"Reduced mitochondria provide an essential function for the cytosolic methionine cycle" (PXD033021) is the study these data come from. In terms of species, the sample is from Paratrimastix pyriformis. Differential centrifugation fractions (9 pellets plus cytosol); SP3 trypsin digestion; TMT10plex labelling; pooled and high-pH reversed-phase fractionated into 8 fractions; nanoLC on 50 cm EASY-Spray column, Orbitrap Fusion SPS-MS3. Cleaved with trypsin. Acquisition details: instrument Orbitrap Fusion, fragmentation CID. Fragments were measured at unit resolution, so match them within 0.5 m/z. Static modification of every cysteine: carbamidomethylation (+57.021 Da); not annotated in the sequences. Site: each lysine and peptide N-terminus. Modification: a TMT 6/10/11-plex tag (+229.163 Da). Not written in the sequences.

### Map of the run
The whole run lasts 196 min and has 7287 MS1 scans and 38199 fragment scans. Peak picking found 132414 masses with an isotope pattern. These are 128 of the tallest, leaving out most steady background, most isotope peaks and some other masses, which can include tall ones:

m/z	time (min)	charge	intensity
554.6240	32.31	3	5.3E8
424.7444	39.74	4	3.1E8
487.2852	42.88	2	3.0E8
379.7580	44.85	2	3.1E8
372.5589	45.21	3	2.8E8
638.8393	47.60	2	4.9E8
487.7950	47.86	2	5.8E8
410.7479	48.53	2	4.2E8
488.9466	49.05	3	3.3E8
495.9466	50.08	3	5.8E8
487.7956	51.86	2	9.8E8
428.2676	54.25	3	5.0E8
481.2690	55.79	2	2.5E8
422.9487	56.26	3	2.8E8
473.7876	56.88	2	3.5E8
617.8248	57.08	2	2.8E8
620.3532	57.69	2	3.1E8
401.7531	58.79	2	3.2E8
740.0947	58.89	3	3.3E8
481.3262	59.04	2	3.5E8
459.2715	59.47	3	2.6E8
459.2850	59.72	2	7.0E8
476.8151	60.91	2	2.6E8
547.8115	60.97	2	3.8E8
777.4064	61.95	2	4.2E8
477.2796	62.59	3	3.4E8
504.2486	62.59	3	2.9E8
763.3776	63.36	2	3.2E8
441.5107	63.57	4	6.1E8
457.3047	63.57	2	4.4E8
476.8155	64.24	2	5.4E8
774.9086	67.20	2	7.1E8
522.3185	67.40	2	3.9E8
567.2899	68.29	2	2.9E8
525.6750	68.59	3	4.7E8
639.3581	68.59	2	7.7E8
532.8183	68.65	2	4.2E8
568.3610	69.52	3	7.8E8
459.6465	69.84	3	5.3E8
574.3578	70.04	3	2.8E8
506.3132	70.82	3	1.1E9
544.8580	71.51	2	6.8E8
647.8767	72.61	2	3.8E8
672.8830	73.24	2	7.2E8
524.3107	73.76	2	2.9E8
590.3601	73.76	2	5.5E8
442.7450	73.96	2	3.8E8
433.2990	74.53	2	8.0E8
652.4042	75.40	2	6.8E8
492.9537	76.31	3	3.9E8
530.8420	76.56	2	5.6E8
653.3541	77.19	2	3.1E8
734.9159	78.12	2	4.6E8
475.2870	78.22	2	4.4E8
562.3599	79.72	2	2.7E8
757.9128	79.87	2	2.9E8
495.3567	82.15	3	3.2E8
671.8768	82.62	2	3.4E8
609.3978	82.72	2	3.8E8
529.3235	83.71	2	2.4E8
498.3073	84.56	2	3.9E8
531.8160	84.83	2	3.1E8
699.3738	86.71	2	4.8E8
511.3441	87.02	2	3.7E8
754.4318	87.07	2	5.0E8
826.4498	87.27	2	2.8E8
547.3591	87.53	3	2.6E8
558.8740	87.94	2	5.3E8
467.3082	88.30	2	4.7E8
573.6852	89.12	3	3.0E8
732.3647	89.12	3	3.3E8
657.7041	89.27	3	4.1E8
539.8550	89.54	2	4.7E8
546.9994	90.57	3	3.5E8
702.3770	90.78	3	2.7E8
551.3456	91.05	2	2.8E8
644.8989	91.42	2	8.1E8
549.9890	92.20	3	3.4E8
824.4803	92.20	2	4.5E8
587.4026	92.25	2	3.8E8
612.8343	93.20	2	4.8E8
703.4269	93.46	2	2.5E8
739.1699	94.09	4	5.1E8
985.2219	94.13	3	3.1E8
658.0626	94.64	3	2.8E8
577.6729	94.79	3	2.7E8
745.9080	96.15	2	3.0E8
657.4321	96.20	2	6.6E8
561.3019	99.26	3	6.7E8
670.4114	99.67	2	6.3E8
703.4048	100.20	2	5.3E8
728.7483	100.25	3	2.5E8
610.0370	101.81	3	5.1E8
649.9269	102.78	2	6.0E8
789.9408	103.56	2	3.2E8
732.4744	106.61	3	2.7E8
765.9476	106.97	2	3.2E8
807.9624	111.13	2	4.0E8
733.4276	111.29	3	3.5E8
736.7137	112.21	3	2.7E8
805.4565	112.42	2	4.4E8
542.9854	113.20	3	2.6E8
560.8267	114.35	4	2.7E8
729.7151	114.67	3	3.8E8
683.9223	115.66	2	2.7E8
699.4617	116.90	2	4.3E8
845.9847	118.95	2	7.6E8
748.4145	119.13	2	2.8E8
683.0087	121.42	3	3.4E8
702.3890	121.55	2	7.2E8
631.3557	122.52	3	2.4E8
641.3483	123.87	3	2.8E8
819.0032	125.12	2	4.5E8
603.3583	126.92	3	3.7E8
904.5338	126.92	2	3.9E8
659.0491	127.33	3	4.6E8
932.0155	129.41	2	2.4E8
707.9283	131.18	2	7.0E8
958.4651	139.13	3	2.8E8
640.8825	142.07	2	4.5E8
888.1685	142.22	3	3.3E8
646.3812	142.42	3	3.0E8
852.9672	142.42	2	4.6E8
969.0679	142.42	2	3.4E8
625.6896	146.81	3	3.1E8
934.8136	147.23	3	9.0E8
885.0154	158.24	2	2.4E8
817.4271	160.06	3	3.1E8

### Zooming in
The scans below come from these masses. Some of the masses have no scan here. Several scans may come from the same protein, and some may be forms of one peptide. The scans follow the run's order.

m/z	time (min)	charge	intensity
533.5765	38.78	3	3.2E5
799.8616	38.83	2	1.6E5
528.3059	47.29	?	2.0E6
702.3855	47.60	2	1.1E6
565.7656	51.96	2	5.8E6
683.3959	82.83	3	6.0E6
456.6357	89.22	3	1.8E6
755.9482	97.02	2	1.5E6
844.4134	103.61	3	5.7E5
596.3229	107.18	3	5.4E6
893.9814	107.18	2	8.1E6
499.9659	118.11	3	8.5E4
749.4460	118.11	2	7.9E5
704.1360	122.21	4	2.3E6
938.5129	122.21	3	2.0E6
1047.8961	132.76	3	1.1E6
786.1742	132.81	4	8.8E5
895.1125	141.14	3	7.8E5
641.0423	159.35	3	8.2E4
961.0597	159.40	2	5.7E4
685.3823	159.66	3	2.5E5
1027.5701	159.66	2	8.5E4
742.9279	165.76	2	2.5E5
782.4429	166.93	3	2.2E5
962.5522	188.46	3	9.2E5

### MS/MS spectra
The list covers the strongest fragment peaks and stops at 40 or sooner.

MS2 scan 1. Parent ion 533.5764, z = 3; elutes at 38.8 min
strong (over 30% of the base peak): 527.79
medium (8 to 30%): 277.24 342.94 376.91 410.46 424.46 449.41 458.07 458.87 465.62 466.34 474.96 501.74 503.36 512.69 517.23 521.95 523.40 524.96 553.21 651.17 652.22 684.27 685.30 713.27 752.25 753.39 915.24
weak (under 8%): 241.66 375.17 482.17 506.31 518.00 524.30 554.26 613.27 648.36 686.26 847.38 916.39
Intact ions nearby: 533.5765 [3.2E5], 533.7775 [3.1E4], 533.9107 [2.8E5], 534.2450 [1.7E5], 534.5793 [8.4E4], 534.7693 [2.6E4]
Assignments: 375.17 [y3], 651.17 [y5], 752.25 [y6], 376.91 [y6(2+)], 915.24 [y7], 458.07 [y7(2+)], 482.17 [b2], 241.66 [b2(2+)], 553.21 [b3], 277.24 [b3(2+)], 684.27 [b4], 847.38 [b5], 424.46 [b5(2+)], 474.96 [b6(2+)], 648.36 [b9(2+)], 713.27 [b10(2+)], 465.62 [b6-H2O(2+)], 527.79 [prec-H2O(3+)], 554.26 [b3 13C], 652.22 [y5 13C], 685.30 [b4 13C], 753.39 [y6 13C], 916.39 [y7 13C]
First choice: HDAMYTEM[Oxidation]AER
How sure: 0.99
Protein: Adenosine kinase (PAPYR_5694, A0ABQ8UGW6)

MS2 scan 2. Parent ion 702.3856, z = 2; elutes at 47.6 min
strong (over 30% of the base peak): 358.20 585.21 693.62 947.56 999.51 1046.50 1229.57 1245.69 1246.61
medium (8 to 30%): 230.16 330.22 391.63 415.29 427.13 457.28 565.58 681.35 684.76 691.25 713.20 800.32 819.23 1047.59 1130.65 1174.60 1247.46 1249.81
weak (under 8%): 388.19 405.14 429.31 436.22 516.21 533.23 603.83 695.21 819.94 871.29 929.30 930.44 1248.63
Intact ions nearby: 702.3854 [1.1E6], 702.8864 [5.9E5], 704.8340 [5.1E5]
Assignments: 405.14 [y3], 533.23 [y4], 691.25 [y6], 819.23 [y7], 947.56 [y8], 1046.50 [y9], 358.20 [b1], 457.28 [b2], 585.21 [b3], 713.20 [b4], 800.32 [b5], 871.29 [b6], 999.51 [b7], 1130.65 [b8], 1229.57 [b9], 388.19 [y3-NH3], 516.21 [y4-NH3], 929.30 [y8-H2O], 695.21 [b4-H2O], 330.22 [a1], 429.31 [a2], 693.62 [prec-H2O(2+)], 1047.59 [y9 13C]
First choice: QVQQSAQMVR
How sure: 0.99
Protein: TM2 domain-containing protein (PAPYR_5577, A0ABQ8UH91)

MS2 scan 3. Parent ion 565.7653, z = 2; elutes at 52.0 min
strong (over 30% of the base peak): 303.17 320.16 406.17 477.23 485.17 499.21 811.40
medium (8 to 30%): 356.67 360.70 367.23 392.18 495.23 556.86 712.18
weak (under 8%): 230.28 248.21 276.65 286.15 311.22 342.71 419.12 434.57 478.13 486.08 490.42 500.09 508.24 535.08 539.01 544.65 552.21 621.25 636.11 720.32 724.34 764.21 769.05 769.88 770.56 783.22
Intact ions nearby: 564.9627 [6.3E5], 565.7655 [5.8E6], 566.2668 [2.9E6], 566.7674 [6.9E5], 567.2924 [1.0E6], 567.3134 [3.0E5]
Assignments: 320.16 [y2], 419.12 [y3], 764.21 [y6], 367.23 [b1], 495.23 [b2], 552.21 [b3], 712.18 [b4], 356.67 [b4(2+)], 811.40 [b5], 406.17 [b5(2+)], 499.21 [b6(2+)], 477.23 [b2-H2O], 535.08 [b3-NH3], 556.86 [prec-H2O(2+)]
First choice: HQGCVWD
How sure: 0.99
Protein: Adenosine kinase (PAPYR_5694, A0ABQ8UGW6)

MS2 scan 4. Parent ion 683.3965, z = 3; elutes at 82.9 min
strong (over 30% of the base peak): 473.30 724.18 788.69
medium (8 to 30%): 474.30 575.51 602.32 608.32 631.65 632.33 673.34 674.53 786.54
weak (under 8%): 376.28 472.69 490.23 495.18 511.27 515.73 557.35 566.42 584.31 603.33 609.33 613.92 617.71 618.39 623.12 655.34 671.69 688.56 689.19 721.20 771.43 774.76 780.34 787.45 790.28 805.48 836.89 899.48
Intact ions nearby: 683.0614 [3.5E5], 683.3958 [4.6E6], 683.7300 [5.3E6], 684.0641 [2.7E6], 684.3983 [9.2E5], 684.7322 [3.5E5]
Assignments: 473.30 [y2], 602.32 [y3], 673.34 [y4], 786.54 [y5], 608.32 [b3], 575.51 [b8(2+)], 632.33 [b9(2+)], 688.56 [b10(2+)], 724.18 [b11(2+)], 788.69 [b12(2+)], 836.89 [b13(2+)], 474.30 [y2 13C], 603.33 [y3 13C], 609.33 [b3 13C], 787.45 [y5 13C]
First choice: HQIPMGQQILAEPK
How sure: 0.99
Protein: Adenosine kinase (PAPYR_5694, A0ABQ8UGW6)

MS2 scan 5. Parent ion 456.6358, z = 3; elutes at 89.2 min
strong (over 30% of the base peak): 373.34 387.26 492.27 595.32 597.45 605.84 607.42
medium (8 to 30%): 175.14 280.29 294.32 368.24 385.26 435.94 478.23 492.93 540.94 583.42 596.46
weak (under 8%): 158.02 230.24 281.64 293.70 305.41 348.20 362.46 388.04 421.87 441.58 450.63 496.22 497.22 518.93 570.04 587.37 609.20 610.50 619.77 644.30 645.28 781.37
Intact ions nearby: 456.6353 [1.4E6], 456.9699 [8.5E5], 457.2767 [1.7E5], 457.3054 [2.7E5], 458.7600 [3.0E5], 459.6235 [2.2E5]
Assignments: 175.14 [y1], 385.26 [y3], 595.32 [y5], 781.37 [y6], 587.37 [b1], 294.32 [b1(2+)], 387.26 [b2(2+)], 435.94 [b3(2+)], 492.27 [b4(2+)], 540.94 [b5(2+)], 597.45 [b6(2+)], 158.02 [y1-NH3], 368.24 [y3-NH3], 596.46 [y5 13C]
First choice: KWPIPLR
How sure: 0.99
Protein: Adhesin domain-containing protein (PAPYR_2021, A0ABQ8USE1)

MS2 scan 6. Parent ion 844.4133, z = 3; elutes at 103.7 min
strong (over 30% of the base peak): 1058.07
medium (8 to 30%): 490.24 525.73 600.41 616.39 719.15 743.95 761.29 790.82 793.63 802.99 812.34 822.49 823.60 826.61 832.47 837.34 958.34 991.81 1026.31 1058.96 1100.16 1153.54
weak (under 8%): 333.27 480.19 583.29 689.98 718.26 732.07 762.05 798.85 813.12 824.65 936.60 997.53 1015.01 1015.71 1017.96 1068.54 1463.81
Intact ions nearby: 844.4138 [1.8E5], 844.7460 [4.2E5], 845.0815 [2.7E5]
Assignments: 333.27 [y3], 480.19 [y4], 837.34 [y8], 936.60 [y9], 1153.54 [y11], 1463.81 [y13], 600.41 [b4], 997.53 [b8], 1068.54 [b9], 616.39 [b10(2+)], 689.98 [b11(2+)], 718.26 [b12(2+)], 1026.31 [b18(2+)], 1100.16 [b19(2+)]
First choice: VLGTPQATAYM[Oxidation]GCVGNDAFGTR
How sure: 0.90
Protein: Adenosine kinase (PAPYR_5694, A0ABQ8UGW6)

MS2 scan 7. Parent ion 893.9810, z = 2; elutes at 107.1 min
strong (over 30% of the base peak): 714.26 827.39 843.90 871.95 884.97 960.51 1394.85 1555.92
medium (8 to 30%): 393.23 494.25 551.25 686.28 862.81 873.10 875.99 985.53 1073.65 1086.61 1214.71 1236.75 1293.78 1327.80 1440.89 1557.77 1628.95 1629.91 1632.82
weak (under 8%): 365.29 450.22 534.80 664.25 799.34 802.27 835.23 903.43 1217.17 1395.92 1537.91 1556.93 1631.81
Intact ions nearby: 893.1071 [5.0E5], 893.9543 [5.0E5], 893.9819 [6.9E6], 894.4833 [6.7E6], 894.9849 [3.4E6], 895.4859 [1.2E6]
Assignments: 903.43 [y8], 960.51 [y9], 1073.65 [y10], 1236.75 [y11], 1293.78 [y12], 1394.85 [y13], 393.23 [b1], 494.25 [b2], 551.25 [b3], 714.26 [b4], 827.39 [b5], 985.53 [b7], 1086.61 [b8], 1214.71 [b9], 1327.80 [b10], 1440.89 [b11], 1555.92 [b12], 1537.91 [b12-H2O], 365.29 [a1], 686.28 [a4], 884.97 [prec-H2O(2+)], 1395.92 [y13 13C], 1556.93 [b12 13C]
First choice: YTGYIGTTQLLDGR
How sure: 0.99
Protein: TM2 domain-containing protein (PAPYR_5577, A0ABQ8UH91)

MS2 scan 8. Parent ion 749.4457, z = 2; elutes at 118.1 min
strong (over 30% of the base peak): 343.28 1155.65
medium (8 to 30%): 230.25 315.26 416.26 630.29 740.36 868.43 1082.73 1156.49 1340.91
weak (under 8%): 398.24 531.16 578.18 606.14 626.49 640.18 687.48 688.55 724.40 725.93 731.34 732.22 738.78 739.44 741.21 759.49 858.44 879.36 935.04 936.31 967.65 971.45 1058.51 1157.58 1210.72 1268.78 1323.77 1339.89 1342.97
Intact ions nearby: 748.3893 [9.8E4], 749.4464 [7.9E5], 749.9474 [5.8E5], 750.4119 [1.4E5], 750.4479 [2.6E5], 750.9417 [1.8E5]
Assignments: 416.26 [y3], 531.16 [y4], 630.29 [y5], 759.49 [y6], 858.44 [y7], 971.45 [y8], 1058.51 [y9], 1155.65 [y10], 343.28 [b1], 739.44 [b5], 868.43 [b6], 967.65 [b7], 1082.73 [b8], 1210.72 [b9], 1323.77 [b10], 398.24 [y3-H2O], 315.26 [a1], 740.36 [prec-H2O(2+)], 1156.49 [y10 13C]
First choice: LPSLVEVDQIR
How sure: 0.99
Protein: Uncharacterized protein (PAPYR_2309, A0ABQ8UQ27)

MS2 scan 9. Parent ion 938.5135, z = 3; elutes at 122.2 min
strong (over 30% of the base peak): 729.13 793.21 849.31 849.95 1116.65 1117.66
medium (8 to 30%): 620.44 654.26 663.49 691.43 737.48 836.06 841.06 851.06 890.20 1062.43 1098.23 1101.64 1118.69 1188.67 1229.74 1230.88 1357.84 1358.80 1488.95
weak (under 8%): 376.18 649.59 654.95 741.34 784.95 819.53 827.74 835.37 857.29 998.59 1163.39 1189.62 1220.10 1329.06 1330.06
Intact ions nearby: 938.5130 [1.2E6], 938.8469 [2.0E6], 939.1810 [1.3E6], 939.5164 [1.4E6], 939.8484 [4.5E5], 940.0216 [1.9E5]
Assignments: 376.18 [y1], 620.44 [y3], 691.43 [y4], 819.53 [y5], 1116.65 [y8], 1229.74 [y9], 1357.84 [y10], 1488.95 [y11], 857.29 [y13(2+)], 741.34 [b6], 1101.64 [b9], 1188.67 [b10], 663.49 [b11(2+)], 729.13 [b12(2+)], 793.21 [b13(2+)], 849.95 [b14(2+)], 1062.43 [b18(2+)], 1163.39 [b20(2+)], 1220.10 [b21(2+)], 1117.66 [y8 13C], 1189.62 [b10 13C], 1358.80 [y10 13C]
First choice: IAAAGQFNVSHMQLPEAQAMLK
How sure: 0.99
Protein: Adenosine kinase (PAPYR_5694, A0ABQ8UGW6)

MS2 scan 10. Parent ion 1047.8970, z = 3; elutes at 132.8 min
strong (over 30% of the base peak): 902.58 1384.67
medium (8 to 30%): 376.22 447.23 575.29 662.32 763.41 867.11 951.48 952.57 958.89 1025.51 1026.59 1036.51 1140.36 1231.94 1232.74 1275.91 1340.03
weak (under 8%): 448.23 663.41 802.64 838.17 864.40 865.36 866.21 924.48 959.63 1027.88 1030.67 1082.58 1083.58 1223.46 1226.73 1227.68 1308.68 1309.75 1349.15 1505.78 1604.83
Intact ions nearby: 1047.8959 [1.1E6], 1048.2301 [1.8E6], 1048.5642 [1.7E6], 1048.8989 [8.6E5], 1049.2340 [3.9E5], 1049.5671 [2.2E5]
Assignments: 376.22 [y1], 447.23 [y2], 575.29 [y3], 662.32 [y4], 763.41 [y5], 864.40 [y6], 951.48 [y7], 1226.73 [y9], 1030.67 [y18(2+)], 924.48 [b6], 1025.51 [b7], 1082.58 [b8], 1308.68 [b10], 802.64 [b13(2+)], 838.17 [b14(2+)], 958.89 [b17(2+)], 448.23 [y2 13C], 663.41 [y4 13C], 952.57 [y7 13C], 1227.68 [y9 13C], 1309.75 [b10 13C]
First choice: YSLETTTGPEPVVAGAIFQSTTSQAK
How sure: 0.99
Protein: Adhesin domain-containing protein (PAPYR_2021, A0ABQ8USE1)

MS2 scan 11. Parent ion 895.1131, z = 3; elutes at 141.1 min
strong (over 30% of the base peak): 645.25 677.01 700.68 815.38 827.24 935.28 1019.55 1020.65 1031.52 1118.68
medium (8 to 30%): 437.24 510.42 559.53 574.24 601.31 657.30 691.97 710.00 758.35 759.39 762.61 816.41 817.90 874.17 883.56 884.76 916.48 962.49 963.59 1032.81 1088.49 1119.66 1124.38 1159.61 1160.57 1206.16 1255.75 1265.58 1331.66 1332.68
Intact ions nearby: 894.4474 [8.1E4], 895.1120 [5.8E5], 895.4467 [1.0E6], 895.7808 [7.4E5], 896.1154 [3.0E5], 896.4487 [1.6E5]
Assignments: 437.24 [y3], 574.24 [y4], 645.25 [y5], 758.35 [y6], 962.49 [y8], 1019.55 [y9], 510.42 [y9(2+)], 1118.68 [y10], 1265.58 [y11], 677.01 [y12(2+)], 827.24 [y16(2+)], 935.28 [y18(2+)], 601.31 [b3], 815.38 [b5], 916.48 [b6], 1031.52 [b7], 1088.49 [b8], 1159.61 [b9], 1331.66 [b11], 710.00 [b12(2+)], 1124.38 [b20(2+)], 817.90 [y16-H2O(2+)], 657.30 [b11-H2O(2+)], 816.41 [b5 13C], 1020.65 [y9 13C], 1119.66 [y10 13C], 1160.57 [b9 13C]
First choice: EELVDTN[Deamidated]GAGDSFVGGFLAHYVR
How sure: 0.98
Protein: Adenosine kinase (PAPYR_5694, A0ABQ8UGW6)

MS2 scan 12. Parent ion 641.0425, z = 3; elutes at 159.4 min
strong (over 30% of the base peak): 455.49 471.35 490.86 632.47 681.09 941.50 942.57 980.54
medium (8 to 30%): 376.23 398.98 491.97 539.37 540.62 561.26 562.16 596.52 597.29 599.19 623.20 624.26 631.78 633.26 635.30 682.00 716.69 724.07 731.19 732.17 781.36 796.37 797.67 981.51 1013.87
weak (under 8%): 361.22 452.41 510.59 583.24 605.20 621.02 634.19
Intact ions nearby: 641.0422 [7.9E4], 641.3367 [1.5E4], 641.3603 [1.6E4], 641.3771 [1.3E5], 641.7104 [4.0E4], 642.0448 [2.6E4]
Assignments: 361.22 [y2], 561.26 [y4], 632.47 [y5], 731.19 [y6], 941.50 [y8], 471.35 [y8(2+)], 621.02 [y11(2+)], 796.37 [b6], 455.49 [b7(2+)], 980.54 [b8], 490.86 [b8(2+)], 539.37 [b9(2+)], 681.09 [b12(2+)], 716.69 [b13(2+)], 781.36 [b14(2+)], 635.30 [prec-H2O(3+)], 942.57 [y8 13C], 981.51 [b8 13C]
First choice: PALAVDLAPLVAAEWR
How sure: 0.99
Protein: Non-specific serine/threonine protein kinase (PAPYR_3145, A0ABQ8UMX0)

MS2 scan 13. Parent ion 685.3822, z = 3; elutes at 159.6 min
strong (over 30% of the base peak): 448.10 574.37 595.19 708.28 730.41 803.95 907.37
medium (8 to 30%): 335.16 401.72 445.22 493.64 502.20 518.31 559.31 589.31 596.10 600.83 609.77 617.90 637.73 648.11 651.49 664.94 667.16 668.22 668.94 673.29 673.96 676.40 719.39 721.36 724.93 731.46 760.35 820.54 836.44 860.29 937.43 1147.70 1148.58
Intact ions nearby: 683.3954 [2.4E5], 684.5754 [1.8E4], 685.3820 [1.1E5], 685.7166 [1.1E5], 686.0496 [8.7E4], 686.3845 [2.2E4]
Assignments: 335.16 [y2], 448.10 [y3], 595.19 [y4], 708.28 [y5], 836.44 [y6], 937.43 [y7], 1147.70 [y9], 574.37 [y9(2+)], 617.90 [y10(2+)], 648.11 [b4], 719.39 [b5], 820.54 [b6], 907.37 [b7], 559.31 [b9(2+)], 609.77 [b10(2+)], 673.96 [b11(2+)], 730.41 [b12(2+)], 803.95 [b13(2+)], 860.29 [b14(2+)], 493.64 [b8-H2O(2+)], 600.83 [b10-H2O(2+)], 664.94 [b11-H2O(2+)], 721.36 [b12-H2O(2+)], 596.10 [y4 13C], 1148.58 [y9 13C]
First choice: FGLTATSPLTQLFLCR
How sure: 0.99
Protein: Non-specific serine/threonine protein kinase (PAPYR_3145, A0ABQ8UMX0)

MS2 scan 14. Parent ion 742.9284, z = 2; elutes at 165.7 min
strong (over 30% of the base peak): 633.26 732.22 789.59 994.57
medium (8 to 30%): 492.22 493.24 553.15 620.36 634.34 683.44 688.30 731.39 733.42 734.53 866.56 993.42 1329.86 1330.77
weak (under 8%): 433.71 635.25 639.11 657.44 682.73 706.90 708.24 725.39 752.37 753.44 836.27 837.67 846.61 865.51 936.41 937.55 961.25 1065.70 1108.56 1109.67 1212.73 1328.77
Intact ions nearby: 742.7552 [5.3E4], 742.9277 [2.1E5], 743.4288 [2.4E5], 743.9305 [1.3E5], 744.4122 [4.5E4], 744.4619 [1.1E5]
Assignments: 620.36 [y5], 733.42 [y6], 846.61 [y7], 993.42 [y8], 1108.56 [y9], 492.22 [b2], 752.37 [b4], 865.51 [b5], 936.41 [b6], 493.24 [b2 13C]
First choice: FDFLLAQFVR
How sure: 0.99
Protein: Non-specific serine/threonine protein kinase (PAPYR_3145, A0ABQ8UMX0)

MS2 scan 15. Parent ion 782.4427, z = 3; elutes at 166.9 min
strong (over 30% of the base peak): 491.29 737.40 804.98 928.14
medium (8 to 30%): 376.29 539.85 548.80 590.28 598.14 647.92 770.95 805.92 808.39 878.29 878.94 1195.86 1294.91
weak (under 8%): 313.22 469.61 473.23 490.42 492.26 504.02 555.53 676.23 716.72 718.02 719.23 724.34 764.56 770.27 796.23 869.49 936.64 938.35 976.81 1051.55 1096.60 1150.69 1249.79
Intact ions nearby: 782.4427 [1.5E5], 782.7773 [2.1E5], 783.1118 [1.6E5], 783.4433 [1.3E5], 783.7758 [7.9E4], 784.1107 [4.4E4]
Assignments: 376.29 [y1], 491.29 [y2], 590.28 [y3], 737.40 [y4], 808.39 [y5], 936.64 [y6], 1051.55 [y7], 1150.69 [y8], 1249.79 [y9], 724.34 [b5], 1096.60 [b9], 548.80 [b9(2+)], 1195.86 [b10], 598.14 [b10(2+)], 1294.91 [b11], 647.92 [b11(2+)], 804.98 [b14(2+)], 878.29 [b15(2+)], 928.14 [b16(2+)], 473.23 [y2-H2O], 539.85 [b9-H2O(2+)], 869.49 [b15-H2O(2+)], 492.26 [y2 13C]
First choice: GNPLLDVSAVVDQAFVDK
How sure: 0.99
Protein: Adenosine kinase (PAPYR_5694, A0ABQ8UGW6)

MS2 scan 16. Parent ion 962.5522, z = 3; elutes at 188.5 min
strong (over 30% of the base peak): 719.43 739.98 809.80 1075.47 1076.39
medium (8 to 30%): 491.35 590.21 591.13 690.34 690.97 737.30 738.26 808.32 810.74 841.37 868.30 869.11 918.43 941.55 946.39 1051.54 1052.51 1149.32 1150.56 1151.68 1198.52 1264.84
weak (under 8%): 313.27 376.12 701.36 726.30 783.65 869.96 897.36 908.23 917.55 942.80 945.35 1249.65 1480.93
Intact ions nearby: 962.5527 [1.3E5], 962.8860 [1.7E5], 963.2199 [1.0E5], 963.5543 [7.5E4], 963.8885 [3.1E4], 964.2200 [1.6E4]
Relative to scan 15, this peptide measures about 540.33 Da heavier. The peaks in common include that scan's y1, y2, y3, y4, y5, y7 and y9. Moved by the same mass, divided by the ion's charge: scan 15's b5 to 1264.84 (b11 here), b14(2+) to 1075.47 (b20(2+) here), b16(2+) to 1198.52 (b22(2+) here).
Assignments: 376.12 [y1], 491.35 [y2], 590.21 [y3], 737.30 [y4], 808.32 [y5], 1051.54 [y7], 1249.65 [y9], 941.55 [b8], 1264.84 [b11], 690.34 [b12(2+)], 739.98 [b13(2+)], 783.65 [b14(2+)], 1075.47 [b20(2+)], 1198.52 [b22(2+)], 719.43 [y4-H2O], 809.80 [b15-H2O(2+)], 868.30 [y14(2+) or b16(2+)], 918.43 [y6-H2O or b17(2+)], 738.26 [y4 13C]
First choice: GSILGLGNPLLDVSAVVDQAFVDK
How sure: 0.90
Protein: Adenosine kinase (PAPYR_5694, A0ABQ8UGW6)

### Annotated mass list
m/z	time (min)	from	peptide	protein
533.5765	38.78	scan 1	HDAMYTEM[Oxidation]AER	Adenosine kinase (A0ABQ8UGW6)
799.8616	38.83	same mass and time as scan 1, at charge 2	HDAMYTEM[Oxidation]AER	Adenosine kinase (A0ABQ8UGW6)
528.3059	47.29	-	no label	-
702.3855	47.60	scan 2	QVQQSAQMVR	TM2 domain-containing protein (A0ABQ8UH91)
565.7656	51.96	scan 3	HQGCVWD	Adenosine kinase (A0ABQ8UGW6)
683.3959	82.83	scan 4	HQIPMGQQILAEPK	Adenosine kinase (A0ABQ8UGW6)
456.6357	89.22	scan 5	KWPIPLR	Adhesin domain-containing protein (A0ABQ8USE1)
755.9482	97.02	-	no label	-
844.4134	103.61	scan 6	VLGTPQATAYM[Oxidation]GCVGNDAFGTR	Adenosine kinase (A0ABQ8UGW6)
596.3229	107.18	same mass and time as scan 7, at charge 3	YTGYIGTTQLLDGR	TM2 domain-containing protein (A0ABQ8UH91)
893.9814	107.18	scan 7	YTGYIGTTQLLDGR	TM2 domain-containing protein (A0ABQ8UH91)
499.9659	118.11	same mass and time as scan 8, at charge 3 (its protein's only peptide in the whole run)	LPSLVEVDQIR	Uncharacterized protein (A0ABQ8UQ27) (rests on one peptide)
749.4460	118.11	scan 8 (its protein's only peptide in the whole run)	LPSLVEVDQIR	Uncharacterized protein (A0ABQ8UQ27) (rests on one peptide)
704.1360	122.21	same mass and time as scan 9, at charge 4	IAAAGQFNVSHMQLPEAQAMLK	Adenosine kinase (A0ABQ8UGW6)
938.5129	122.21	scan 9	IAAAGQFNVSHMQLPEAQAMLK	Adenosine kinase (A0ABQ8UGW6)
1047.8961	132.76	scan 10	YSLETTTGPEPVVAGAIFQSTTSQAK	Adhesin domain-containing protein (A0ABQ8USE1)
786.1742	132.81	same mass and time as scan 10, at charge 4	YSLETTTGPEPVVAGAIFQSTTSQAK	Adhesin domain-containing protein (A0ABQ8USE1)
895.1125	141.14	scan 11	EELVDTN[Deamidated]GAGDSFVGGFLAHYVR	Adenosine kinase (A0ABQ8UGW6)
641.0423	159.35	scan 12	PALAVDLAPLVAAEWR	Non-specific serine/threonine protein kinase (A0ABQ8UMX0)
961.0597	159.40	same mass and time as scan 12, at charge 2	PALAVDLAPLVAAEWR	Non-specific serine/threonine protein kinase (A0ABQ8UMX0)
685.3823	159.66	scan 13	FGLTATSPLTQLFLCR	Non-specific serine/threonine protein kinase (A0ABQ8UMX0)
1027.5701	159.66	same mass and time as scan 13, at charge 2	FGLTATSPLTQLFLCR	Non-specific serine/threonine protein kinase (A0ABQ8UMX0)
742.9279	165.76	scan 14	FDFLLAQFVR	Non-specific serine/threonine protein kinase (A0ABQ8UMX0)
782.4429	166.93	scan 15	GNPLLDVSAVVDQAFVDK	Adenosine kinase (A0ABQ8UGW6)
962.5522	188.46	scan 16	GSILGLGNPLLDVSAVVDQAFVDK	Adenosine kinase (A0ABQ8UGW6)

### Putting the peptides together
- Scans 1, 3, 4, 6, 9, 11, 15 and 16: 8 peptides of Adenosine kinase (PAPYR_5694, A0ABQ8UGW6). These scans cover residues 8-56, 77-98, 138-159, 295-317 and 338-344 of its 344 residues.
- Scans 2 and 7: 2 peptides of TM2 domain-containing protein (PAPYR_5577, A0ABQ8UH91). These scans cover residues 27-40 and 123-132 of its 189 residues.
- Scans 5 and 10: 2 peptides of Adhesin domain-containing protein (PAPYR_2021, A0ABQ8USE1). These scans cover residues 183-189 and 389-414 of its 451 residues.
- Scans 12, 13 and 14: 3 peptides of Non-specific serine/threonine protein kinase (PAPYR_3145, A0ABQ8UMX0). These scans cover residues 477-486 and 1970-2001 of its 2381 residues.